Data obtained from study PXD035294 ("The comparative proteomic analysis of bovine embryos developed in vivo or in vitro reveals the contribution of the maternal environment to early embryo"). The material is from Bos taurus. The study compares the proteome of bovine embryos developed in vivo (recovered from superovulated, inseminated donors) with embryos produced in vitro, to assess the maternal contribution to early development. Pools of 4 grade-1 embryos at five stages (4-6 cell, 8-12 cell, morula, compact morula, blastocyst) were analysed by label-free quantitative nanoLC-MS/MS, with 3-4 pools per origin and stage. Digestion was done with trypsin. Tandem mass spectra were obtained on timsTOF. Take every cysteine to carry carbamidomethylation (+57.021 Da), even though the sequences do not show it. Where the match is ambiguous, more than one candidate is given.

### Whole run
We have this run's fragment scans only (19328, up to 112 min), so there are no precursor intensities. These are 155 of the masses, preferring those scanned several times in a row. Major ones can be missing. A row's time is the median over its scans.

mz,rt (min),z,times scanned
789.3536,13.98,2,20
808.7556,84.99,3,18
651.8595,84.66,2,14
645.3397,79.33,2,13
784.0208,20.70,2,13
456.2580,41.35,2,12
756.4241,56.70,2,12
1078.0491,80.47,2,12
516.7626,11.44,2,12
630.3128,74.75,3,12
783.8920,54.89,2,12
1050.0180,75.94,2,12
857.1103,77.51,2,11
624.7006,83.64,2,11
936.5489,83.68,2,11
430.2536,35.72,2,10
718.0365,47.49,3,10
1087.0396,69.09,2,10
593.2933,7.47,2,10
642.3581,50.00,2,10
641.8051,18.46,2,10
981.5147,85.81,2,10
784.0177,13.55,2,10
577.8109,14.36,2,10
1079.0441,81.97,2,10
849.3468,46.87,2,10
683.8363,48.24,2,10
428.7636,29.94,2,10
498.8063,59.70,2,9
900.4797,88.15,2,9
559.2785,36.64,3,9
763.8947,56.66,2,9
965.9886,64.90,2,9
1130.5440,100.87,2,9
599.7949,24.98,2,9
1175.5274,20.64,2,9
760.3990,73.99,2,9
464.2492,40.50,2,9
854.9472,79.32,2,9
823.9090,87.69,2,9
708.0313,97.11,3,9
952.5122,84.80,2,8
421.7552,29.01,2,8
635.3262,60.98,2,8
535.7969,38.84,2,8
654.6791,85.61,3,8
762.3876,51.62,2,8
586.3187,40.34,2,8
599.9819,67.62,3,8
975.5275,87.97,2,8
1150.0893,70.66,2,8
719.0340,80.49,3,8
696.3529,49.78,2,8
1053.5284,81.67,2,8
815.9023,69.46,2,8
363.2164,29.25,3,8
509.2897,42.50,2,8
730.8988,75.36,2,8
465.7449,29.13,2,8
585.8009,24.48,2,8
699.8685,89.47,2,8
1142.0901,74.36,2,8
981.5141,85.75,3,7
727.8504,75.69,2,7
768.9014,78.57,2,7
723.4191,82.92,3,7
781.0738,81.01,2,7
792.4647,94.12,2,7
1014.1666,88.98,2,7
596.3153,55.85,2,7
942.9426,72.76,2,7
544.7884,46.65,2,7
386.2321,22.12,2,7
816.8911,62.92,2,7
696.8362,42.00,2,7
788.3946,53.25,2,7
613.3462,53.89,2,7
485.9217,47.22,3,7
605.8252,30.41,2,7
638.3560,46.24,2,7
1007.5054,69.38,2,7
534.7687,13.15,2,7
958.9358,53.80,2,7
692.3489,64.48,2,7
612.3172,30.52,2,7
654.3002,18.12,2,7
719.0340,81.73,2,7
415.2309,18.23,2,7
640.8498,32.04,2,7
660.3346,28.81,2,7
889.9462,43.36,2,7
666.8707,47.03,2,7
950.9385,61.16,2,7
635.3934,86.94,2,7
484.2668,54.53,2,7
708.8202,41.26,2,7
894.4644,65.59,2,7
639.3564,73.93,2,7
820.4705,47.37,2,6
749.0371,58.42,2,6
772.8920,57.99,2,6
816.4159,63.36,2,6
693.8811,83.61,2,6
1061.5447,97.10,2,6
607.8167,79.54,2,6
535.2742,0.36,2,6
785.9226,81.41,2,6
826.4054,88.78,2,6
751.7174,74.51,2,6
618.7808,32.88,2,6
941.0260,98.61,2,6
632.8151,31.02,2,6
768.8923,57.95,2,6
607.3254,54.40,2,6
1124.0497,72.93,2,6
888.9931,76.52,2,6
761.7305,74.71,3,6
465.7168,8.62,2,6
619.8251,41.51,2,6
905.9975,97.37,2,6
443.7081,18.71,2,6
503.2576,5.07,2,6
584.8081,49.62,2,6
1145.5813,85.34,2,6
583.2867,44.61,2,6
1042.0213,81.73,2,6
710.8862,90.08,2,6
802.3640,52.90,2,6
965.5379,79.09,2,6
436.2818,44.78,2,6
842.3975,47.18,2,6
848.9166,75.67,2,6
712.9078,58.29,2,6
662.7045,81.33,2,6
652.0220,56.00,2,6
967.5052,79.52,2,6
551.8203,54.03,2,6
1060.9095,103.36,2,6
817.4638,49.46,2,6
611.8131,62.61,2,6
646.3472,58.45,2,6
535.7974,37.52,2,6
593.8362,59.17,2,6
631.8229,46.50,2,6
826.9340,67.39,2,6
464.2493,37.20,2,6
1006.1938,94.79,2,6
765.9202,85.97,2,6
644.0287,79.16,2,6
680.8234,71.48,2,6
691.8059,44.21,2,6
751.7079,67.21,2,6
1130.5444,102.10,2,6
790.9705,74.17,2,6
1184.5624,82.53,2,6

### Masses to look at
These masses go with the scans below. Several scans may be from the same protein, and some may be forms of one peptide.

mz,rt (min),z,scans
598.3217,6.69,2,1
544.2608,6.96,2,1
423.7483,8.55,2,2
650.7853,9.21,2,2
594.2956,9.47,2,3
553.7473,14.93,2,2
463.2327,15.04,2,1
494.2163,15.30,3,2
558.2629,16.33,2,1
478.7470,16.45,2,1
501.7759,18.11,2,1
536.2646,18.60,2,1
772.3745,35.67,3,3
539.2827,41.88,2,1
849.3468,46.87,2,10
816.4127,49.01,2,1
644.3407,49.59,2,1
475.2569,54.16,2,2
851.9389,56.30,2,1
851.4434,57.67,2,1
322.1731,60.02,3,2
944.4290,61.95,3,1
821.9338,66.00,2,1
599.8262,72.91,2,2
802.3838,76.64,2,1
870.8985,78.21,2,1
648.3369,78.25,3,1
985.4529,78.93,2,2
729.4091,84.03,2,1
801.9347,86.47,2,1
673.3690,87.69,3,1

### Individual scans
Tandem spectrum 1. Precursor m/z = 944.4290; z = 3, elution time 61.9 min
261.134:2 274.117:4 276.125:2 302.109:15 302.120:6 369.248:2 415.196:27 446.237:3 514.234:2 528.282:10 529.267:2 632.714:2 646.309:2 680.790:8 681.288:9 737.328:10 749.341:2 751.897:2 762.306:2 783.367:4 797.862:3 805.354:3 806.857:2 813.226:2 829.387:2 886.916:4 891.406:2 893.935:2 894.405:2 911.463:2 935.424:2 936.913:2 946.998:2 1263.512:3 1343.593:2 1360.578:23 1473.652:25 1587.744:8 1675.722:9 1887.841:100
Possible peptides: none found

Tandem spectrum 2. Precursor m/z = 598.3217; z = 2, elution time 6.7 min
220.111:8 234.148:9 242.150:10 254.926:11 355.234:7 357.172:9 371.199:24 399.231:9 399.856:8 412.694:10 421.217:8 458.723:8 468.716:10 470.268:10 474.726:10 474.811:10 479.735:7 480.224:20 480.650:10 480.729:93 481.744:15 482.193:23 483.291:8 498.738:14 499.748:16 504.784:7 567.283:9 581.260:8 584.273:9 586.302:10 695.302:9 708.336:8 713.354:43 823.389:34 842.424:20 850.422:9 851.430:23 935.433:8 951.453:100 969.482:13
Possible peptides:
1. LIQQGADVHSK | very strong
Peaks accounted for:
220.111 8 none
234.148 9 y2
242.150 10 none
254.926 11 none
355.234 7 b3
357.172 9 none
371.199 24 y3
399.231 9 none
399.856 8 none
412.694 10 y8-NH3++
421.217 8 y8++
458.723 8 none
468.716 10 none
470.268 10 y4
474.726 10 none
474.811 10 none
479.735 7 none
480.224 20 none
480.650 10 none
480.729 93 none
481.744 15 none
482.193 23 none
483.291 8 b4
498.738 14 none
499.748 16 none
504.784 7 none
567.283 9 y5-H2O
581.260 8 none
584.273 9 none
586.302 10 none
695.302 9 none
708.336 8 none
713.354 43 y7
823.389 34 none
842.424 20 none
850.422 9 none
851.430 23 none
935.433 8 none
951.453 100 y9-H2O
969.482 13 y9

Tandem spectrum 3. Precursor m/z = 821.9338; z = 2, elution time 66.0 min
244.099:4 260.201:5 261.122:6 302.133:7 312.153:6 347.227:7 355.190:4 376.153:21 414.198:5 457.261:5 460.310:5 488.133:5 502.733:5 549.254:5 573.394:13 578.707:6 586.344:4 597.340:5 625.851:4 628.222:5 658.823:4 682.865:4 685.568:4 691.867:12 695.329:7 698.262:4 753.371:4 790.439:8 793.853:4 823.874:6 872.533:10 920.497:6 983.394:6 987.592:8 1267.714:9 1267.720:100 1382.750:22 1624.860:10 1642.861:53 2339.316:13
Possible peptides:
1. LM[+15.9949]DPPSNEAVLLSIK | very strong
Peaks accounted for:
244.099 4 none
260.201 5 y2
261.122 6 b2
302.133 7 none
312.153 6 b3-CH4SO
347.227 7 y3
355.190 4 none
376.153 21 b3
414.198 5 internal NEAV
457.261 5 none
460.310 5 y4
488.133 5 none
502.733 5 none
549.254 5 none
573.394 13 y5
578.707 6 none
586.344 4 none
597.340 5 none
625.851 4 y12-NH3++
628.222 5 none
658.823 4 none
682.865 4 y13-H2O++
685.568 4 none
691.867 12 y13++
695.329 7 none
698.262 4 none
753.371 4 none
790.439 8 none
793.853 4 none
823.874 6 none
872.533 10 y8
920.497 6 none
983.394 6 none
987.592 8 none
1267.714 9 none
1267.720 100 y12
1382.750 22 y13
1624.860 10 none
1642.861 53 p
2339.316 13 none

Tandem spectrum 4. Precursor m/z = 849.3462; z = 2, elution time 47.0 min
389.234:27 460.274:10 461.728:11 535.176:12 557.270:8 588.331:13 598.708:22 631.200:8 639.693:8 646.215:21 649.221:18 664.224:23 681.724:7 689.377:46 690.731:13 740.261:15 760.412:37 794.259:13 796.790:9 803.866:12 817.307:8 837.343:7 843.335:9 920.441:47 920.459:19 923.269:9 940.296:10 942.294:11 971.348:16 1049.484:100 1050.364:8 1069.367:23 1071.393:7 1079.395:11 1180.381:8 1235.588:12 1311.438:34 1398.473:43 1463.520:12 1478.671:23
Possible peptides: no confident match

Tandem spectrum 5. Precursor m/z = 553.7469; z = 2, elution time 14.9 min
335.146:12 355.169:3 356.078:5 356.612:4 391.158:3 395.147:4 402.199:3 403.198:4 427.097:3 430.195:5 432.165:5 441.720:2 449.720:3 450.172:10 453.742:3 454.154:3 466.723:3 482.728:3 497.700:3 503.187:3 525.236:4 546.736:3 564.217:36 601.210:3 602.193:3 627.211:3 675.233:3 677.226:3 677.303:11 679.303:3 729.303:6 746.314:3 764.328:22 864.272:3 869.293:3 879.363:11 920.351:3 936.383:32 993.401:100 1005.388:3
Possible peptides:
1. IGGDSLNDCR | very strong
Peaks accounted for:
335.146 12 y2
355.169 3 none
356.078 5 none
356.612 4 none
391.158 3 none
395.147 4 none
402.199 3 a5
403.198 4 none
427.097 3 none
430.195 5 b5
432.165 5 y3-H2O
441.720 2 none
449.720 3 none
450.172 10 y3
453.742 3 none
454.154 3 none
466.723 3 none
482.728 3 none
497.700 3 none
503.187 3 internal LNDC
525.236 4 none
546.736 3 none
564.217 36 y4
601.210 3 none
602.193 3 none
627.211 3 none
675.233 3 none
677.226 3 none
677.303 11 y5
679.303 3 none
729.303 6 none
746.314 3 y6-H2O
764.328 22 y6
864.272 3 none
869.293 3 none
879.363 11 y7
920.351 3 none
936.383 32 y8
993.401 100 y9
1005.388 3 none

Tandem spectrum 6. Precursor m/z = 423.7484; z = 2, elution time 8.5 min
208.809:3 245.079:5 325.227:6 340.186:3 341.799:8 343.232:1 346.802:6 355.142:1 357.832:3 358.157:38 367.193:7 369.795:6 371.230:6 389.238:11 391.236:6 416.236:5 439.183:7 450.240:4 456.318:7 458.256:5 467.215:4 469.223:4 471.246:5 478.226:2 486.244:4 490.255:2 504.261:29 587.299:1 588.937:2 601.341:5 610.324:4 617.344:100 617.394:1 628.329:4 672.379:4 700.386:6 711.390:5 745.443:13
Possible peptides:
1. TKLDELK | strong
Peaks accounted for:
208.809 3 none
245.079 5 none
325.227 6 b3-H2O
340.186 3 none
341.799 8 none
343.232 1 b3
346.802 6 none
355.142 1 none
357.832 3 none
358.157 38 internal LDE
367.193 7 none
369.795 6 none
371.230 6 y3-H2O
389.238 11 y3
391.236 6 none
416.236 5 none
439.183 7 none
450.240 4 none
456.318 7 none
458.256 5 b4
467.215 4 none
469.223 4 none
471.246 5 none
478.226 2 none
486.244 4 y4-H2O
490.255 2 none
504.261 29 y4
587.299 1 b5
588.937 2 none
601.341 5 none
610.324 4 none
617.344 100 y5
617.394 1 none
628.329 4 none
672.379 4 none
700.386 6 b6
711.390 5 none
745.443 13 y6

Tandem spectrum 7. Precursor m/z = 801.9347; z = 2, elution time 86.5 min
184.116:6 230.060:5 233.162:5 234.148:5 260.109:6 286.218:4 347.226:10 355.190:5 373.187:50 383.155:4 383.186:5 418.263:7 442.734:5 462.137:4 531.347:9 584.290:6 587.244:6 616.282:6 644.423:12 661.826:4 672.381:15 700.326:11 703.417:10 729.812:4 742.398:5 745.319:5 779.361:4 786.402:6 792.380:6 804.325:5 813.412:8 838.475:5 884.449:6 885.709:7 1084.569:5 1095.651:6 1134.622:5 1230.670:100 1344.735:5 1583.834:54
Possible peptides:
1. QMLPECSLLLALSK | very strong
Peaks accounted for:
184.116 6 none
230.060 5 none
233.162 5 none
234.148 5 none
260.109 6 b2
286.218 4 none
347.226 10 y3
355.190 5 none
373.187 50 b3
383.155 4 none
383.186 5 none
418.263 7 y4
442.734 5 none
462.137 4 none
531.347 9 y5
584.290 6 none
587.244 6 internal PECSL
616.282 6 none
644.423 12 y6
661.826 4 none
672.381 15 y12++
700.326 11 internal PECSLL
703.417 10 none
729.812 4 none
742.398 5 none
745.319 5 none
779.361 4 none
786.402 6 none
792.380 6 none
804.325 5 none
813.412 8 none
838.475 5 none
884.449 6 none
885.709 7 none
1084.569 5 none
1095.651 6 none
1134.622 5 none
1230.670 100 y11
1344.735 5 none
1583.834 54 none

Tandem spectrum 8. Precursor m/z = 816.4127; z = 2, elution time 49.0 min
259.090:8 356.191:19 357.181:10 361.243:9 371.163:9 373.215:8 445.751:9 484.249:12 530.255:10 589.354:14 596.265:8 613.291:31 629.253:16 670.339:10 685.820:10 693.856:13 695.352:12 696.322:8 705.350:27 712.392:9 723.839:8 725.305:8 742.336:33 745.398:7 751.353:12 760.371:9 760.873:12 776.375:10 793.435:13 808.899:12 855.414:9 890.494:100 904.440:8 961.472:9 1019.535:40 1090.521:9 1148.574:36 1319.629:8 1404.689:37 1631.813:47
Possible peptides:
1. INQQEEPGFEVITK | very strong
Peaks accounted for:
259.090 8 internal EE
356.191 19 b3
357.181 10 none
361.243 9 y3
371.163 9 internal NQQ
373.215 8 none
445.751 9 y8++
484.249 12 b4
530.255 10 internal PGFEV
589.354 14 y5
596.265 8 b5-NH3
613.291 31 b5
629.253 16 none
670.339 10 none
685.820 10 none
693.856 13 none
695.352 12 none
696.322 8 none
705.350 27 none
712.392 9 none
723.839 8 none
725.305 8 b6-NH3
742.336 33 b6
745.398 7 none
751.353 12 y13-NH3++
760.371 9 none
760.873 12 none
776.375 10 none
793.435 13 y7
808.899 12 none
855.414 9 none
890.494 100 y8
904.440 8 none
961.472 9 none
1019.535 40 y9
1090.521 9 none
1148.574 36 y10
1319.629 8 none
1404.689 37 y12
1631.813 47 p

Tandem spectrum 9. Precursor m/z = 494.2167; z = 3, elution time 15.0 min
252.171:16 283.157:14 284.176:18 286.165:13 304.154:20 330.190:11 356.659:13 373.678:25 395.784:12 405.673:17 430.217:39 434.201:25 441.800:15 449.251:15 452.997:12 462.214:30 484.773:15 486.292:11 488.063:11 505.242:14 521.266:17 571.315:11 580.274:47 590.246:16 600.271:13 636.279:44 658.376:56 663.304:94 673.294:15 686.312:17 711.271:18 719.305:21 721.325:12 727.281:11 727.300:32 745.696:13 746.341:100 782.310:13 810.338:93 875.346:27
Possible peptides: unassigned

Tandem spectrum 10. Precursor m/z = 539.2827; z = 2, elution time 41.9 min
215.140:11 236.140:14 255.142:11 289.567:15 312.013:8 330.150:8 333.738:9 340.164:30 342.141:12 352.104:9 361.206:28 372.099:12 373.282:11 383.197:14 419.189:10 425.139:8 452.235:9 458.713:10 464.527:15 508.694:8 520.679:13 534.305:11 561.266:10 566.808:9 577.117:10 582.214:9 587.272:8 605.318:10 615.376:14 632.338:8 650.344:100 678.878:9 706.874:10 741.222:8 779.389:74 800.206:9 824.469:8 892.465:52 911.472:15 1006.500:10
Possible peptides:
1. ANLEAFAVDK | very strong
Peaks accounted for:
215.140 11 none
236.140 14 none
255.142 11 none
289.567 15 none
312.013 8 none
330.150 8 none
333.738 9 none
340.164 30 none
342.141 12 none
352.104 9 none
361.206 28 y3
372.099 12 none
373.282 11 none
383.197 14 none
419.189 10 internal EAFA
425.139 8 none
452.235 9 none
458.713 10 none
464.527 15 none
508.694 8 none
520.679 13 none
534.305 11 none
561.266 10 none
566.808 9 none
577.117 10 none
582.214 9 none
587.272 8 none
605.318 10 none
615.376 14 none
632.338 8 y6-H2O
650.344 100 y6
678.878 9 none
706.874 10 none
741.222 8 none
779.389 74 y7
800.206 9 none
824.469 8 none
892.465 52 y8
911.472 15 none
1006.500 10 y9

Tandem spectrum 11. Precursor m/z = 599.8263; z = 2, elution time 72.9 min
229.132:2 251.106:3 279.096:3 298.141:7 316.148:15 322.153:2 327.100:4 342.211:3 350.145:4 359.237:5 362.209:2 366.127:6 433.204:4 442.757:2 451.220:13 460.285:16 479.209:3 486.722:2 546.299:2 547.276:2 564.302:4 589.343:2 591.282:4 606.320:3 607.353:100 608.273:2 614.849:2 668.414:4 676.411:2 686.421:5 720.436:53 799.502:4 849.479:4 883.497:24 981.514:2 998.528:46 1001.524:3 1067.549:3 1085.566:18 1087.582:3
Possible peptides:
1. LSDYLFTLAR | very strong
Peaks accounted for:
229.132 2 none
251.106 3 none
279.096 3 internal DY
298.141 7 b3-H2O
316.148 15 b3
322.153 2 none
327.100 4 none
342.211 3 y3-NH3
350.145 4 none
359.237 5 y3
362.209 2 none
366.127 6 internal SDY
433.204 4 none
442.757 2 none
451.220 13 none
460.285 16 y4
479.209 3 b4
486.722 2 none
546.299 2 none
547.276 2 none
564.302 4 none
589.343 2 y5-H2O
591.282 4 none
606.320 3 none
607.353 100 y5
608.273 2 none
614.849 2 none
668.414 4 none
676.411 2 none
686.421 5 none
720.436 53 y6
799.502 4 none
849.479 4 none
883.497 24 y7
981.514 2 none
998.528 46 y8
1001.524 3 none
1067.549 3 y9-H2O
1085.566 18 none
1087.582 3 none

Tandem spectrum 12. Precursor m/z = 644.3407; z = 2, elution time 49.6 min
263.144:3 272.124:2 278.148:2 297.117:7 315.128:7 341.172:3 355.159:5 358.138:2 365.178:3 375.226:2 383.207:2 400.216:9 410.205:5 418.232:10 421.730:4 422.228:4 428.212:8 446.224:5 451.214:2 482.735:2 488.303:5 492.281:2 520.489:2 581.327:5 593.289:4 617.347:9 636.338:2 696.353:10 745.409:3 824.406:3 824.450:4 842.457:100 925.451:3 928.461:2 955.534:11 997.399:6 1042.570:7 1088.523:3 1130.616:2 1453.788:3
Possible peptides:
1. TGSSIPQELLDK | very strong
Peaks accounted for:
263.144 3 none
272.124 2 none
278.148 2 none
297.117 7 none
315.128 7 b4-H2O
341.172 3 none
355.159 5 internal PQE
358.138 2 none
365.178 3 none
375.226 2 y3
383.207 2 none
400.216 9 none
410.205 5 none
418.232 10 none
421.730 4 y7++
422.228 4 y7++ isotope
428.212 8 b5-H2O
446.224 5 b5
451.214 2 none
482.735 2 none
488.303 5 y4
492.281 2 none
520.489 2 none
581.327 5 internal PQELL
593.289 4 none
617.347 9 y5
636.338 2 none
696.353 10 internal PQELLD
745.409 3 y6
824.406 3 none
824.450 4 y7-H2O
842.457 100 y7
925.451 3 none
928.461 2 none
955.534 11 y8
997.399 6 none
1042.570 7 y9
1088.523 3 none
1130.616 2 none
1453.788 3 none

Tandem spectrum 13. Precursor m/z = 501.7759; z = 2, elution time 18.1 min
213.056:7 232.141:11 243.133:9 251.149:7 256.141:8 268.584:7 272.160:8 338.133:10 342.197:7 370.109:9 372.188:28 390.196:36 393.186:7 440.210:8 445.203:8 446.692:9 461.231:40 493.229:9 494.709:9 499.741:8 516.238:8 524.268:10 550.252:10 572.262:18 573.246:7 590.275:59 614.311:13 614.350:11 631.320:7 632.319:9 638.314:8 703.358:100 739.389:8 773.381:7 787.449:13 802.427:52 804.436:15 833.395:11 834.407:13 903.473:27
Possible peptides:
1. VTVLEAQDK | very strong
Peaks accounted for:
213.056 7 none
232.141 11 none
243.133 9 internal LE
251.149 7 none
256.141 8 none
268.584 7 none
272.160 8 none
338.133 10 none
342.197 7 none
370.109 9 none
372.188 28 y3-H2O
390.196 36 y3
393.186 7 none
440.210 8 none
445.203 8 none
446.692 9 none
461.231 40 y4
493.229 9 none
494.709 9 none
499.741 8 none
516.238 8 none
524.268 10 none
550.252 10 none
572.262 18 y5-H2O
573.246 7 y5-NH3
590.275 59 y5
614.311 13 none
614.350 11 none
631.320 7 none
632.319 9 none
638.314 8 none
703.358 100 y6
739.389 8 none
773.381 7 none
787.449 13 none
802.427 52 y7
804.436 15 none
833.395 11 none
834.407 13 none
903.473 27 y8

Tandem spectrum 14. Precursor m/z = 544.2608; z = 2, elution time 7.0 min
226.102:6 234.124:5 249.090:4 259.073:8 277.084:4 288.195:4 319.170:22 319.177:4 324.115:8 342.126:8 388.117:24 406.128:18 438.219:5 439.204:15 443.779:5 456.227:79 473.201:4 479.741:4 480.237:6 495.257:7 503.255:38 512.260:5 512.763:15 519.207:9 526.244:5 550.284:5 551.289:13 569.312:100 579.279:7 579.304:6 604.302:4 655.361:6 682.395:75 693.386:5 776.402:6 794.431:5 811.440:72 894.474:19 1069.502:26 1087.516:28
Possible peptides:
1. EM[+15.9949]EILHSGR | very strong
Peaks accounted for:
226.102 6 none
234.124 5 none
249.090 4 a2
259.073 8 b2-H2O
277.084 4 b2
288.195 4 none
319.170 22 y3
319.177 4 none
324.115 8 none
342.126 8 b3-CH4SO
388.117 24 b3-H2O
406.128 18 b3
438.219 5 y4-H2O
439.204 15 y4-NH3
443.779 5 none
456.227 79 y4
473.201 4 none
479.741 4 y8++
480.237 6 none
495.257 7 none
503.255 38 none
512.260 5 p-CH4SO++
512.763 15 none
519.207 9 b4
526.244 5 none
550.284 5 none
551.289 13 none
569.312 100 y5
579.279 7 none
579.304 6 none
604.302 4 none
655.361 6 none
682.395 75 y6
693.386 5 none
776.402 6 none
794.431 5 none
811.440 72 y7
894.474 19 y8-CH4SO
1069.502 26 none
1087.516 28 p

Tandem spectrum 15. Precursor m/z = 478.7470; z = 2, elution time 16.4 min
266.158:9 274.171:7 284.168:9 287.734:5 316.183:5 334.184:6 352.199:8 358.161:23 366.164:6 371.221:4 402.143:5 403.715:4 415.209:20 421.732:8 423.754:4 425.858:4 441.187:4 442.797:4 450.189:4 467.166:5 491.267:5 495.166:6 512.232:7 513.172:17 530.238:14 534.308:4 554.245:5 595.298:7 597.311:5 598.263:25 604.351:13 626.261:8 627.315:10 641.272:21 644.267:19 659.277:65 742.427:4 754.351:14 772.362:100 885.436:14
Possible peptides:
1. AILEDMHK | very strong
Peaks accounted for:
266.158 9 y2-H2O
274.171 7 none
284.168 9 y2
287.734 5 none
316.183 5 none
334.184 6 none
352.199 8 none
358.161 23 internal LED
366.164 6 none
371.221 4 none
402.143 5 none
403.715 4 none
415.209 20 y3
421.732 8 none
423.754 4 none
425.858 4 none
441.187 4 none
442.797 4 none
450.189 4 none
467.166 5 none
491.267 5 none
495.166 6 none
512.232 7 y4-H2O
513.172 17 internal EDMH
530.238 14 y4
534.308 4 none
554.245 5 none
595.298 7 none
597.311 5 none
598.263 25 none
604.351 13 none
626.261 8 none
627.315 10 none
641.272 21 y5-H2O
644.267 19 none
659.277 65 y5
742.427 4 none
754.351 14 y6-H2O
772.362 100 y6
885.436 14 y7

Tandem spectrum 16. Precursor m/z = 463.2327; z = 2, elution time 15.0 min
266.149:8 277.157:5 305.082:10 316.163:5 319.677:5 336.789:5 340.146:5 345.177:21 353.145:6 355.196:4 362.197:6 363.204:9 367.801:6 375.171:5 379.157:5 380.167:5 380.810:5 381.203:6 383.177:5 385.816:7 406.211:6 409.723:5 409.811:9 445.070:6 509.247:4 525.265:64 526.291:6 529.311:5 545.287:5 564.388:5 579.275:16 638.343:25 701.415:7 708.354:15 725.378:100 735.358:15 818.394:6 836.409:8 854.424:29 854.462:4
Possible peptides:
1. ASEIYSQK | strong
Peaks accounted for:
266.149 8 none
277.157 5 none
305.082 10 none
316.163 5 none
319.677 5 y5++
336.789 5 none
340.146 5 none
345.177 21 y3-NH3
353.145 6 none
355.196 4 none
362.197 6 y3
363.204 9 none
367.801 6 none
375.171 5 none
379.157 5 internal YSQ
380.167 5 none
380.810 5 none
381.203 6 none
383.177 5 none
385.816 7 none
406.211 6 none
409.723 5 none
409.811 9 none
445.070 6 none
509.247 4 none
525.265 64 y4
526.291 6 none
529.311 5 none
545.287 5 none
564.388 5 none
579.275 16 none
638.343 25 y5
701.415 7 none
708.354 15 none
725.378 100 none
735.358 15 none
818.394 6 none
836.409 8 y7-H2O
854.424 29 y7
854.462 4 none

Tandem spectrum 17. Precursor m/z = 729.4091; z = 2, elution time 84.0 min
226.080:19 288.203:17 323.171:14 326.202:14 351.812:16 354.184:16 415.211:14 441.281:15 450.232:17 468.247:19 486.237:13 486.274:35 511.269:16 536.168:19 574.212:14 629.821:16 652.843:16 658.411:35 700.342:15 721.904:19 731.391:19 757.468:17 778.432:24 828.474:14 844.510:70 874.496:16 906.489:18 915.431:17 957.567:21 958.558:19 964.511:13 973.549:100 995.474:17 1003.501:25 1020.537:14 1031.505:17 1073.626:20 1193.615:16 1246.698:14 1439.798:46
Possible peptides:
1. LGTNVESVLDAVIK | strong
Peaks accounted for:
226.080 19 none
288.203 17 none
323.171 14 none
326.202 14 none
351.812 16 none
354.184 16 none
415.211 14 none
441.281 15 none
450.232 17 none
468.247 19 b5-NH3
486.237 13 none
486.274 35 none
511.269 16 none
536.168 19 none
574.212 14 none
629.821 16 none
652.843 16 none
658.411 35 y6
700.342 15 none
721.904 19 none
731.391 19 none
757.468 17 y7
778.432 24 none
828.474 14 none
844.510 70 y8
874.496 16 none
906.489 18 none
915.431 17 none
957.567 21 none
958.558 19 none
964.511 13 none
973.549 100 y9
995.474 17 none
1003.501 25 none
1020.537 14 none
1031.505 17 none
1073.626 20 none
1193.615 16 none
1246.698 14 none
1439.798 46 none

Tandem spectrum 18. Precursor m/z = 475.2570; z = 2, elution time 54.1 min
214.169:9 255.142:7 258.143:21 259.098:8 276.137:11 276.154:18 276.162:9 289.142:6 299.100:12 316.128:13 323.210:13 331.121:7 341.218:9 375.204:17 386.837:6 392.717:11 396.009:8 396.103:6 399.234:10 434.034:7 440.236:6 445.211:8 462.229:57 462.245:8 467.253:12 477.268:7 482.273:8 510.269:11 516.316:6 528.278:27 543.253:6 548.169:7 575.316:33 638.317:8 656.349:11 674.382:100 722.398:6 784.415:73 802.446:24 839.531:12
Possible peptides:
1. FQVLWEK | very strong
Peaks accounted for:
214.169 9 none
255.142 7 none
258.143 21 y2-H2O
259.098 8 none
276.137 11 b2
276.154 18 y2
276.162 9 none
289.142 6 none
299.100 12 none
316.128 13 internal WE
323.210 13 none
331.121 7 none
341.218 9 internal QVL
375.204 17 b3
386.837 6 none
392.717 11 y6-H2O++
396.009 8 none
396.103 6 none
399.234 10 internal VLW
434.034 7 none
440.236 6 none
445.211 8 y3-NH3
462.229 57 y3
462.245 8 none
467.253 12 none
477.268 7 none
482.273 8 none
510.269 11 none
516.316 6 none
528.278 27 internal VLWE
543.253 6 none
548.169 7 none
575.316 33 y4
638.317 8 none
656.349 11 b5-H2O
674.382 100 y5
722.398 6 none
784.415 73 none
802.446 24 y6
839.531 12 none

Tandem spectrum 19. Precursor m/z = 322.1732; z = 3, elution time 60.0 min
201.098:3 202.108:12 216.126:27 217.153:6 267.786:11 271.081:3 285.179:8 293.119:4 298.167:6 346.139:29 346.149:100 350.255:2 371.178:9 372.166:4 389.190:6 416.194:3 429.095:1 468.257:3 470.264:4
Possible peptides:
1. MVDKEKSK | weak
Peaks accounted for:
201.098 3 none
202.108 12 none
216.126 27 none
217.153 6 none
267.786 11 none
271.081 3 none
285.179 8 none
293.119 4 none
298.167 6 none
346.139 29 b3
346.149 100 none
350.255 2 none
371.178 9 none
372.166 4 none
389.190 6 none
416.194 3 none
429.095 1 none
468.257 3 none
470.264 4 none

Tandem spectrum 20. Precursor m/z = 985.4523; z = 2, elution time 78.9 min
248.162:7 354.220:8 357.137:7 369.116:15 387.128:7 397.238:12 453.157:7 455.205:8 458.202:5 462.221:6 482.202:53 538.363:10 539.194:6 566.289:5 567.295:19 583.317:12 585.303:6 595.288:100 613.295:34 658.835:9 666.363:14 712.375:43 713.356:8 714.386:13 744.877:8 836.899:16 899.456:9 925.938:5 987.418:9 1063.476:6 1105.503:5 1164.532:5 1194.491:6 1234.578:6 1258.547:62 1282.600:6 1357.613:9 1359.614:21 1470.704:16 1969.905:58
Possible peptides:
1. EPCLLVPEDFYEETTK | strong
Peaks accounted for:
248.162 7 y2
354.220 8 none
357.137 7 none
369.116 15 b3-H2O
387.128 7 b3
397.238 12 none
453.157 7 none
455.205 8 none
458.202 5 none
462.221 6 none
482.202 53 b4-H2O
538.363 10 none
539.194 6 none
566.289 5 none
567.295 19 none
583.317 12 none
585.303 6 a5
595.288 100 b5-H2O
613.295 34 b5
658.835 9 none
666.363 14 none
712.375 43 b6
713.356 8 none
714.386 13 none
744.877 8 none
836.899 16 none
899.456 9 none
925.938 5 none
987.418 9 none
1063.476 6 none
1105.503 5 none
1164.532 5 none
1194.491 6 none
1234.578 6 none
1258.547 62 y10
1282.600 6 none
1357.613 9 y11
1359.614 21 none
1470.704 16 y12
1969.905 58 p

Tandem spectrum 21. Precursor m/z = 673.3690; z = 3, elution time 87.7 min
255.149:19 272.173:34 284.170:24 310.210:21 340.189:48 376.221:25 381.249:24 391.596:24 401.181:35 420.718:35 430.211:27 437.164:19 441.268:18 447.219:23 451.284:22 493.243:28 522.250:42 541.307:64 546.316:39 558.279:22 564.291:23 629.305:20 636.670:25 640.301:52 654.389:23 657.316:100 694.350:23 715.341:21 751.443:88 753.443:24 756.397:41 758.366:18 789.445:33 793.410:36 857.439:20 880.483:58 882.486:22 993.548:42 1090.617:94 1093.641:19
Possible peptides:
1. WIEIDVTAPLEPLVASHK | very strong
Peaks accounted for:
255.149 19 none
272.173 34 a2
284.170 24 y2
310.210 21 internal PLV
340.189 48 none
376.221 25 y7++
381.249 24 internal PLVA
391.596 24 none
401.181 35 none
420.718 35 none
430.211 27 none
437.164 19 none
441.268 18 none
447.219 23 none
451.284 22 none
493.243 28 none
522.250 42 none
541.307 64 y5
546.316 39 none
558.279 22 none
564.291 23 none
629.305 20 none
636.670 25 none
640.301 52 none
654.389 23 y6
657.316 100 b5
694.350 23 none
715.341 21 none
751.443 88 y7
753.443 24 none
756.397 41 b6
758.366 18 none
789.445 33 none
793.410 36 none
857.439 20 b7
880.483 58 y8
882.486 22 none
993.548 42 none
1090.617 94 y10
1093.641 19 none

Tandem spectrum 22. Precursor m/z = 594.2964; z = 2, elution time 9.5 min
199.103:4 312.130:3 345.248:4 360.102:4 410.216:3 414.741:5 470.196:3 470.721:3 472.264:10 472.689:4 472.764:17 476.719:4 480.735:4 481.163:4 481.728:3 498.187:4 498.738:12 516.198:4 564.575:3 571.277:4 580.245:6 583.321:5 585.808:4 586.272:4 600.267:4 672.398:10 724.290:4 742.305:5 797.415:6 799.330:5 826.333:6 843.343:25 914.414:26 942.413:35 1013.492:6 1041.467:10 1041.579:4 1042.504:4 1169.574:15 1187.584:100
Possible peptides:
1. EDDRPETVVK | very strong
Peaks accounted for:
199.103 4 none
312.130 3 none
345.248 4 y3
360.102 4 b3
410.216 3 none
414.741 5 y7++
470.196 3 none
470.721 3 none
472.264 10 y8++
472.689 4 none
472.764 17 none
476.719 4 none
480.735 4 none
481.163 4 none
481.728 3 none
498.187 4 b4-H2O
498.738 12 none
516.198 4 b4
564.575 3 none
571.277 4 none
580.245 6 none
583.321 5 none
585.808 4 none
586.272 4 none
600.267 4 none
672.398 10 y6
724.290 4 b6-H2O
742.305 5 b6
797.415 6 none
799.330 5 none
826.333 6 b7-NH3
843.343 25 b7
914.414 26 a8
942.413 35 b8
1013.492 6 none
1041.467 10 b9
1041.579 4 none
1042.504 4 none
1169.574 15 none
1187.584 100 p

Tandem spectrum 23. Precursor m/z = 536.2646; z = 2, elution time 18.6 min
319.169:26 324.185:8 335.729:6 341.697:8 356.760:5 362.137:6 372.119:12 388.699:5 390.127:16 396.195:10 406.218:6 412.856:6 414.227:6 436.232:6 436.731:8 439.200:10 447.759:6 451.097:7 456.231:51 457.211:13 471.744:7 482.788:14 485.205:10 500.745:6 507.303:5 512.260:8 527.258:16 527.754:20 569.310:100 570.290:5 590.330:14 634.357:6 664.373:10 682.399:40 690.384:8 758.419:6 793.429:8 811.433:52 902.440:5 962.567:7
Relative to scan 14, this peptide measures about 15.99 Da lighter. Shared peaks include scan 14's y3, y4, y5, y6 and y7. Shifted by that mass, divided by the ion's charge: scan 14's b3 to 390.127, y8++ to 471.744.
Possible peptides:
1. EMEILHSGR | very strong
Peaks accounted for:
319.169 26 y3
324.185 8 none
335.729 6 none
341.697 8 y6++
356.760 5 none
362.137 6 a3
372.119 12 b3-H2O
388.699 5 none
390.127 16 b3
396.195 10 none
406.218 6 y7++
412.856 6 none
414.227 6 none
436.232 6 none
436.731 8 none
439.200 10 y4-NH3
447.759 6 none
451.097 7 none
456.231 51 y4
457.211 13 none
471.744 7 y8++
482.788 14 none
485.205 10 b4-H2O
500.745 6 none
507.303 5 none
512.260 8 none
527.258 16 p-H2O++
527.754 20 p-NH3++
569.310 100 y5
570.290 5 none
590.330 14 none
634.357 6 none
664.373 10 y6-H2O
682.399 40 y6
690.384 8 none
758.419 6 none
793.429 8 y7-H2O
811.433 52 y7
902.440 5 none
962.567 7 none

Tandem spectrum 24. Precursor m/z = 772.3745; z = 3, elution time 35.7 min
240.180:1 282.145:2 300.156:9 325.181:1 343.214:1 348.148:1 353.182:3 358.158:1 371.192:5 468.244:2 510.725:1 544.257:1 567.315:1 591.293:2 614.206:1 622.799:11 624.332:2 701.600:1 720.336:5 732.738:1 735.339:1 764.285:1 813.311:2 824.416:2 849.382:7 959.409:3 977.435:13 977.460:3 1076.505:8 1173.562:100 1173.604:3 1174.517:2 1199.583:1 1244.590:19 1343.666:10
Possible peptides: unidentified

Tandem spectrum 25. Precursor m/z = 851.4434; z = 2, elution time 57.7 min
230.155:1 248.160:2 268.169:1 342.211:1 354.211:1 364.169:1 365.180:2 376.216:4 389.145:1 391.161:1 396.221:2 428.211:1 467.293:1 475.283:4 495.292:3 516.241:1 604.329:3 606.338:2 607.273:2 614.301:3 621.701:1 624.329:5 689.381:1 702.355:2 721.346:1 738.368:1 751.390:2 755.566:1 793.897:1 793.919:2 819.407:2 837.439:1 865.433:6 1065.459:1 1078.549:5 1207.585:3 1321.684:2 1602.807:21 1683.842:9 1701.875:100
Possible peptides:
1. VPANLENVNFEVQTK | very strong
Peaks accounted for:
230.155 1 none
248.160 2 y2
268.169 1 b3
342.211 1 none
354.211 1 none
364.169 1 none
365.180 2 b4-NH3
376.216 4 y3
389.145 1 none
391.161 1 internal NFE
396.221 2 internal PANL
428.211 1 internal ANLE
467.293 1 a5
475.283 4 y4
495.292 3 b5
516.241 1 none
604.329 3 y5
606.338 2 none
607.273 2 none
614.301 3 none
621.701 1 none
624.329 5 b6
689.381 1 none
702.355 2 none
721.346 1 b7-NH3
738.368 1 b7
751.390 2 y6
755.566 1 none
793.897 1 none
793.919 2 none
819.407 2 none
837.439 1 b8
865.433 6 y7
1065.459 1 none
1078.549 5 y9
1207.585 3 y10
1321.684 2 none
1602.807 21 y14
1683.842 9 none
1701.875 100 p

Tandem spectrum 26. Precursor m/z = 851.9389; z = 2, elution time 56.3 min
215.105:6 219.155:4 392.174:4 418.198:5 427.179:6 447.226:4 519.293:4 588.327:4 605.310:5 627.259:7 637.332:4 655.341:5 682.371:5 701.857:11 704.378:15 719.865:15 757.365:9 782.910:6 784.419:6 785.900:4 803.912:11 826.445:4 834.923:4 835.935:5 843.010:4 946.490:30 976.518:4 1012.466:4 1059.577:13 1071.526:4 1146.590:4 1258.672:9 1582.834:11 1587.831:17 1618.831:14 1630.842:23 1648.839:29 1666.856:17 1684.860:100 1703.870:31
Possible peptides:
1. DVTEAQIGDTLYLHK | strong
Peaks accounted for:
215.105 6 b2
219.155 4 none
392.174 4 none
418.198 5 none
427.179 6 b4-H2O
447.226 4 none
519.293 4 none
588.327 4 none
605.310 5 none
627.259 7 b6-NH3
637.332 4 none
655.341 5 none
682.371 5 none
701.857 11 none
704.378 15 none
719.865 15 none
757.365 9 b7
782.910 6 none
784.419 6 none
785.900 4 y14-NH3++
803.912 11 none
826.445 4 none
834.923 4 none
835.935 5 none
843.010 4 none
946.490 30 y8
976.518 4 none
1012.466 4 b10-H2O
1059.577 13 y9
1071.526 4 none
1146.590 4 none
1258.672 9 y11
1582.834 11 none
1587.831 17 y14
1618.831 14 none
1630.842 23 none
1648.839 29 none
1666.856 17 none
1684.860 100 none
1703.870 31 none

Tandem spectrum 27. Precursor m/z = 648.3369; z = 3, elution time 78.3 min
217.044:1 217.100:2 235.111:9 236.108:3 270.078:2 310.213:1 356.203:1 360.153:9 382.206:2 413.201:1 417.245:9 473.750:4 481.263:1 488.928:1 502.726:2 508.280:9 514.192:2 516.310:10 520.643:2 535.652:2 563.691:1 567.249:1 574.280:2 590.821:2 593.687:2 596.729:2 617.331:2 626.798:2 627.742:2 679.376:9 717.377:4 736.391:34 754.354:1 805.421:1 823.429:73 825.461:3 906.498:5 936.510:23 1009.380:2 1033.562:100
Possible peptides: unidentified

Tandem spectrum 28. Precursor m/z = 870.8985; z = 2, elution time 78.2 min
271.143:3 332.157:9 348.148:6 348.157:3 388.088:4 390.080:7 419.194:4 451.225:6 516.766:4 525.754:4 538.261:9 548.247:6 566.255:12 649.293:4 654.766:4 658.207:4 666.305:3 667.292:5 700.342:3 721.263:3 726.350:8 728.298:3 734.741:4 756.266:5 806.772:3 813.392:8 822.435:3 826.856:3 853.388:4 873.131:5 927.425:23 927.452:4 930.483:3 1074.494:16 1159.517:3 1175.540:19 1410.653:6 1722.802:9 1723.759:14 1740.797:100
Possible peptides:
1. APYSFTFNSQFEFR | very strong
Peaks accounted for:
271.143 3 none
332.157 9 b3
348.148 6 none
348.157 3 none
388.088 4 none
390.080 7 none
419.194 4 b4
451.225 6 y3
516.766 4 none
525.754 4 none
538.261 9 a5
548.247 6 b5-H2O
566.255 12 b5
649.293 4 b6-H2O
654.766 4 none
658.207 4 none
666.305 3 none
667.292 5 none
700.342 3 none
721.263 3 none
726.350 8 y5
728.298 3 none
734.741 4 none
756.266 5 none
806.772 3 none
813.392 8 y6
822.435 3 none
826.856 3 y13-NH3++
853.388 4 none
873.131 5 none
927.425 23 y7
927.452 4 none
930.483 3 none
1074.494 16 y8
1159.517 3 none
1175.540 19 y9
1410.653 6 none
1722.802 9 none
1723.759 14 none
1740.797 100 p

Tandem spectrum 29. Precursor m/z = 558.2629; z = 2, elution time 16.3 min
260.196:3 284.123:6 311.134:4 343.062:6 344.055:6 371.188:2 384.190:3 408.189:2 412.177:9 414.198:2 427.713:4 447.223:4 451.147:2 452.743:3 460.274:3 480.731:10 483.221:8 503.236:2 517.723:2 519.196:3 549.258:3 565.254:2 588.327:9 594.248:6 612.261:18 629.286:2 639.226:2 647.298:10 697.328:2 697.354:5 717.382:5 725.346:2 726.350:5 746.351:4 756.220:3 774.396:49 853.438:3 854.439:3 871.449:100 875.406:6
Possible peptides:
1. DEPGEQAELK | very strong
Peaks accounted for:
260.196 3 y2
284.123 6 internal EPG
311.134 4 none
343.062 6 none
344.055 6 none
371.188 2 none
384.190 3 none
408.189 2 none
412.177 9 none
414.198 2 none
427.713 4 y8-NH3++
447.223 4 none
451.147 2 none
452.743 3 none
460.274 3 y4
480.731 10 none
483.221 8 internal PGEQA
503.236 2 none
517.723 2 none
519.196 3 none
549.258 3 p-H2O++
565.254 2 none
588.327 9 y5
594.248 6 none
612.261 18 internal PGEQAE
629.286 2 none
639.226 2 b6-NH3
647.298 10 none
697.328 2 none
697.354 5 none
717.382 5 y6
725.346 2 none
726.350 5 none
746.351 4 none
756.220 3 none
774.396 49 y7
853.438 3 y8-H2O
854.439 3 none
871.449 100 y8
875.406 6 none

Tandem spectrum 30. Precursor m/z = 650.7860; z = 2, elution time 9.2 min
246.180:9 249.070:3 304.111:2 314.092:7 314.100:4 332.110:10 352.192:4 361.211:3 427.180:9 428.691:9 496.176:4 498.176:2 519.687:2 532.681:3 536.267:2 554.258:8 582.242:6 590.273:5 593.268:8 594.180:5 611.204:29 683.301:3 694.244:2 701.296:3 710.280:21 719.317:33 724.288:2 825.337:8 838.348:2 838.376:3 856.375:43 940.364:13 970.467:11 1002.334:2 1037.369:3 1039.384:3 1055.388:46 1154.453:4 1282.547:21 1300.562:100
Possible peptides:
1. DDTIHENDDVK | very strong
Peaks accounted for:
246.180 9 y2
249.070 3 none
304.111 2 a3
314.092 7 none
314.100 4 b3-H2O
332.110 10 b3
352.192 4 none
361.211 3 y3
427.180 9 b4-H2O
428.691 9 y7++
496.176 4 internal HEND
498.176 2 none
519.687 2 b9-NH3++
532.681 3 none
536.267 2 none
554.258 8 a5
582.242 6 b5
590.273 5 y5
593.268 8 y10++
594.180 5 none
611.204 29 none
683.301 3 none
694.244 2 none
701.296 3 y6-H2O
710.280 21 none
719.317 33 y6
724.288 2 none
825.337 8 b7
838.348 2 none
838.376 3 y7-H2O
856.375 43 y7
940.364 13 b8
970.467 11 none
1002.334 2 none
1037.369 3 b9-H2O
1039.384 3 none
1055.388 46 b9
1154.453 4 b10
1282.547 21 none
1300.562 100 p

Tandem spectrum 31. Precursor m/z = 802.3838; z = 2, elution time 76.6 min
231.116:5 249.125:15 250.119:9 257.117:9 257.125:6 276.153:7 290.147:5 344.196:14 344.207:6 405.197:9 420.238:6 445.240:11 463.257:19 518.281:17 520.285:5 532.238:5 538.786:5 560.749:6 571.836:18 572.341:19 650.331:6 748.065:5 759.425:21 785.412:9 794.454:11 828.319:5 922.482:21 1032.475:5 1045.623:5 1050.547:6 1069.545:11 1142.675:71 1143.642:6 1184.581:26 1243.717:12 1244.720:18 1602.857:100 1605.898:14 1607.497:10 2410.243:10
Possible peptides:
1. AANYDFYQLLEEK | very strong
Peaks accounted for:
231.116 5 none
249.125 15 none
250.119 9 none
257.117 9 none
257.125 6 b3
276.153 7 y2
290.147 5 none
344.196 14 none
344.207 6 none
405.197 9 y3
420.238 6 none
445.240 11 none
463.257 19 none
518.281 17 y4
520.285 5 none
532.238 5 none
538.786 5 none
560.749 6 none
571.836 18 none
572.341 19 none
650.331 6 none
748.065 5 none
759.425 21 y6
785.412 9 none
794.454 11 none
828.319 5 b7-NH3
922.482 21 y7
1032.475 5 none
1045.623 5 none
1050.547 6 none
1069.545 11 y8
1142.675 71 none
1143.642 6 none
1184.581 26 y9
1243.717 12 none
1244.720 18 none
1602.857 100 none
1605.898 14 none
1607.497 10 none
2410.243 10 none

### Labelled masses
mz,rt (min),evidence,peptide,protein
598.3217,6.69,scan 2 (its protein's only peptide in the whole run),LIQQGADVHSK,TSC1 (rests on one peptide)
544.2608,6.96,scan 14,EM[+15.9949]EILHSGR,C6
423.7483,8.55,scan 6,TKLDELK,-
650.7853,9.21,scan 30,DDTIHENDDVK,UQCRB
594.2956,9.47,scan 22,EDDRPETVVK,AK3
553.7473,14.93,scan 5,IGGDSLNDCR,UHRF1
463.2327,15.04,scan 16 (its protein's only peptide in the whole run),ASEIYSQK,NEBL (rests on one peptide)
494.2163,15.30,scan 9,unknown,-
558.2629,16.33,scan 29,DEPGEQAELK,HYOU1
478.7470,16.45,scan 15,AILEDMHK,ACSL5
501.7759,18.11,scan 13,VTVLEAQDK,ARHGEF37
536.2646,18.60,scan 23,EMEILHSGR,C6
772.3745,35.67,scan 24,unknown,-
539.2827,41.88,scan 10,ANLEAFAVDK,KIF5B
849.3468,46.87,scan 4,unknown,-
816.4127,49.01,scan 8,INQQEEPGFEVITK,TBC1D15
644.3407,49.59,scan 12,TGSSIPQELLDK,THOP1
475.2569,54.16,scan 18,FQVLWEK,NLRP9
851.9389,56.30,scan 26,DVTEAQIGDTLYLHK,GUF1
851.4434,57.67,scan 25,VPANLENVNFEVQTK,C6
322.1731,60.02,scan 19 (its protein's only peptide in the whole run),MVDKEKSK (uncertain),"TMC5, if the peptide is right (rests on one peptide)"
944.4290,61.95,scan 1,unknown,-
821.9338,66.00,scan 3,LM[+15.9949]DPPSNEAVLLSIK,DHX36
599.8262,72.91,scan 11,LSDYLFTLAR,MMAB
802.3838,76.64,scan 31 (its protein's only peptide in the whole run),AANYDFYQLLEEK,SMG8 (rests on one peptide)
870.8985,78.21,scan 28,APYSFTFNSQFEFR,GDF9
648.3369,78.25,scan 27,unknown,-
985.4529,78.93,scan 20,EPCLLVPEDFYEETTK,NLRP9
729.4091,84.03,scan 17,LGTNVESVLDAVIK,GUF1
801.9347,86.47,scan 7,QMLPECSLLLALSK,NLRP9
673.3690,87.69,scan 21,WIEIDVTAPLEPLVASHK,GDF9

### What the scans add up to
- Scans 7, 18 and 20: 3 peptides of NACHT, LRR and PYD domains-containing protein 9 (NLRP9, Q288C4). These scans cover residues 107-129 and 268-281 of its 996 residues.
- Scans 14, 23 and 25: 2 peptides of Complement component C6 (C6, Q29RU4). These scans cover residues 232-246 and 923-931 of its 932 residues.
- Scans 17 and 26: 2 peptides of Translation factor GUF1, mitochondrial (GUF1, A6QLJ3). These scans cover residues 228-241 and 327-341 of its 669 residues.
- Scans 21 and 28: 2 peptides of Growth/differentiation factor 9 (GDF9, Q9GK68). These scans cover residues 193-206 and 211-228 of its 453 residues.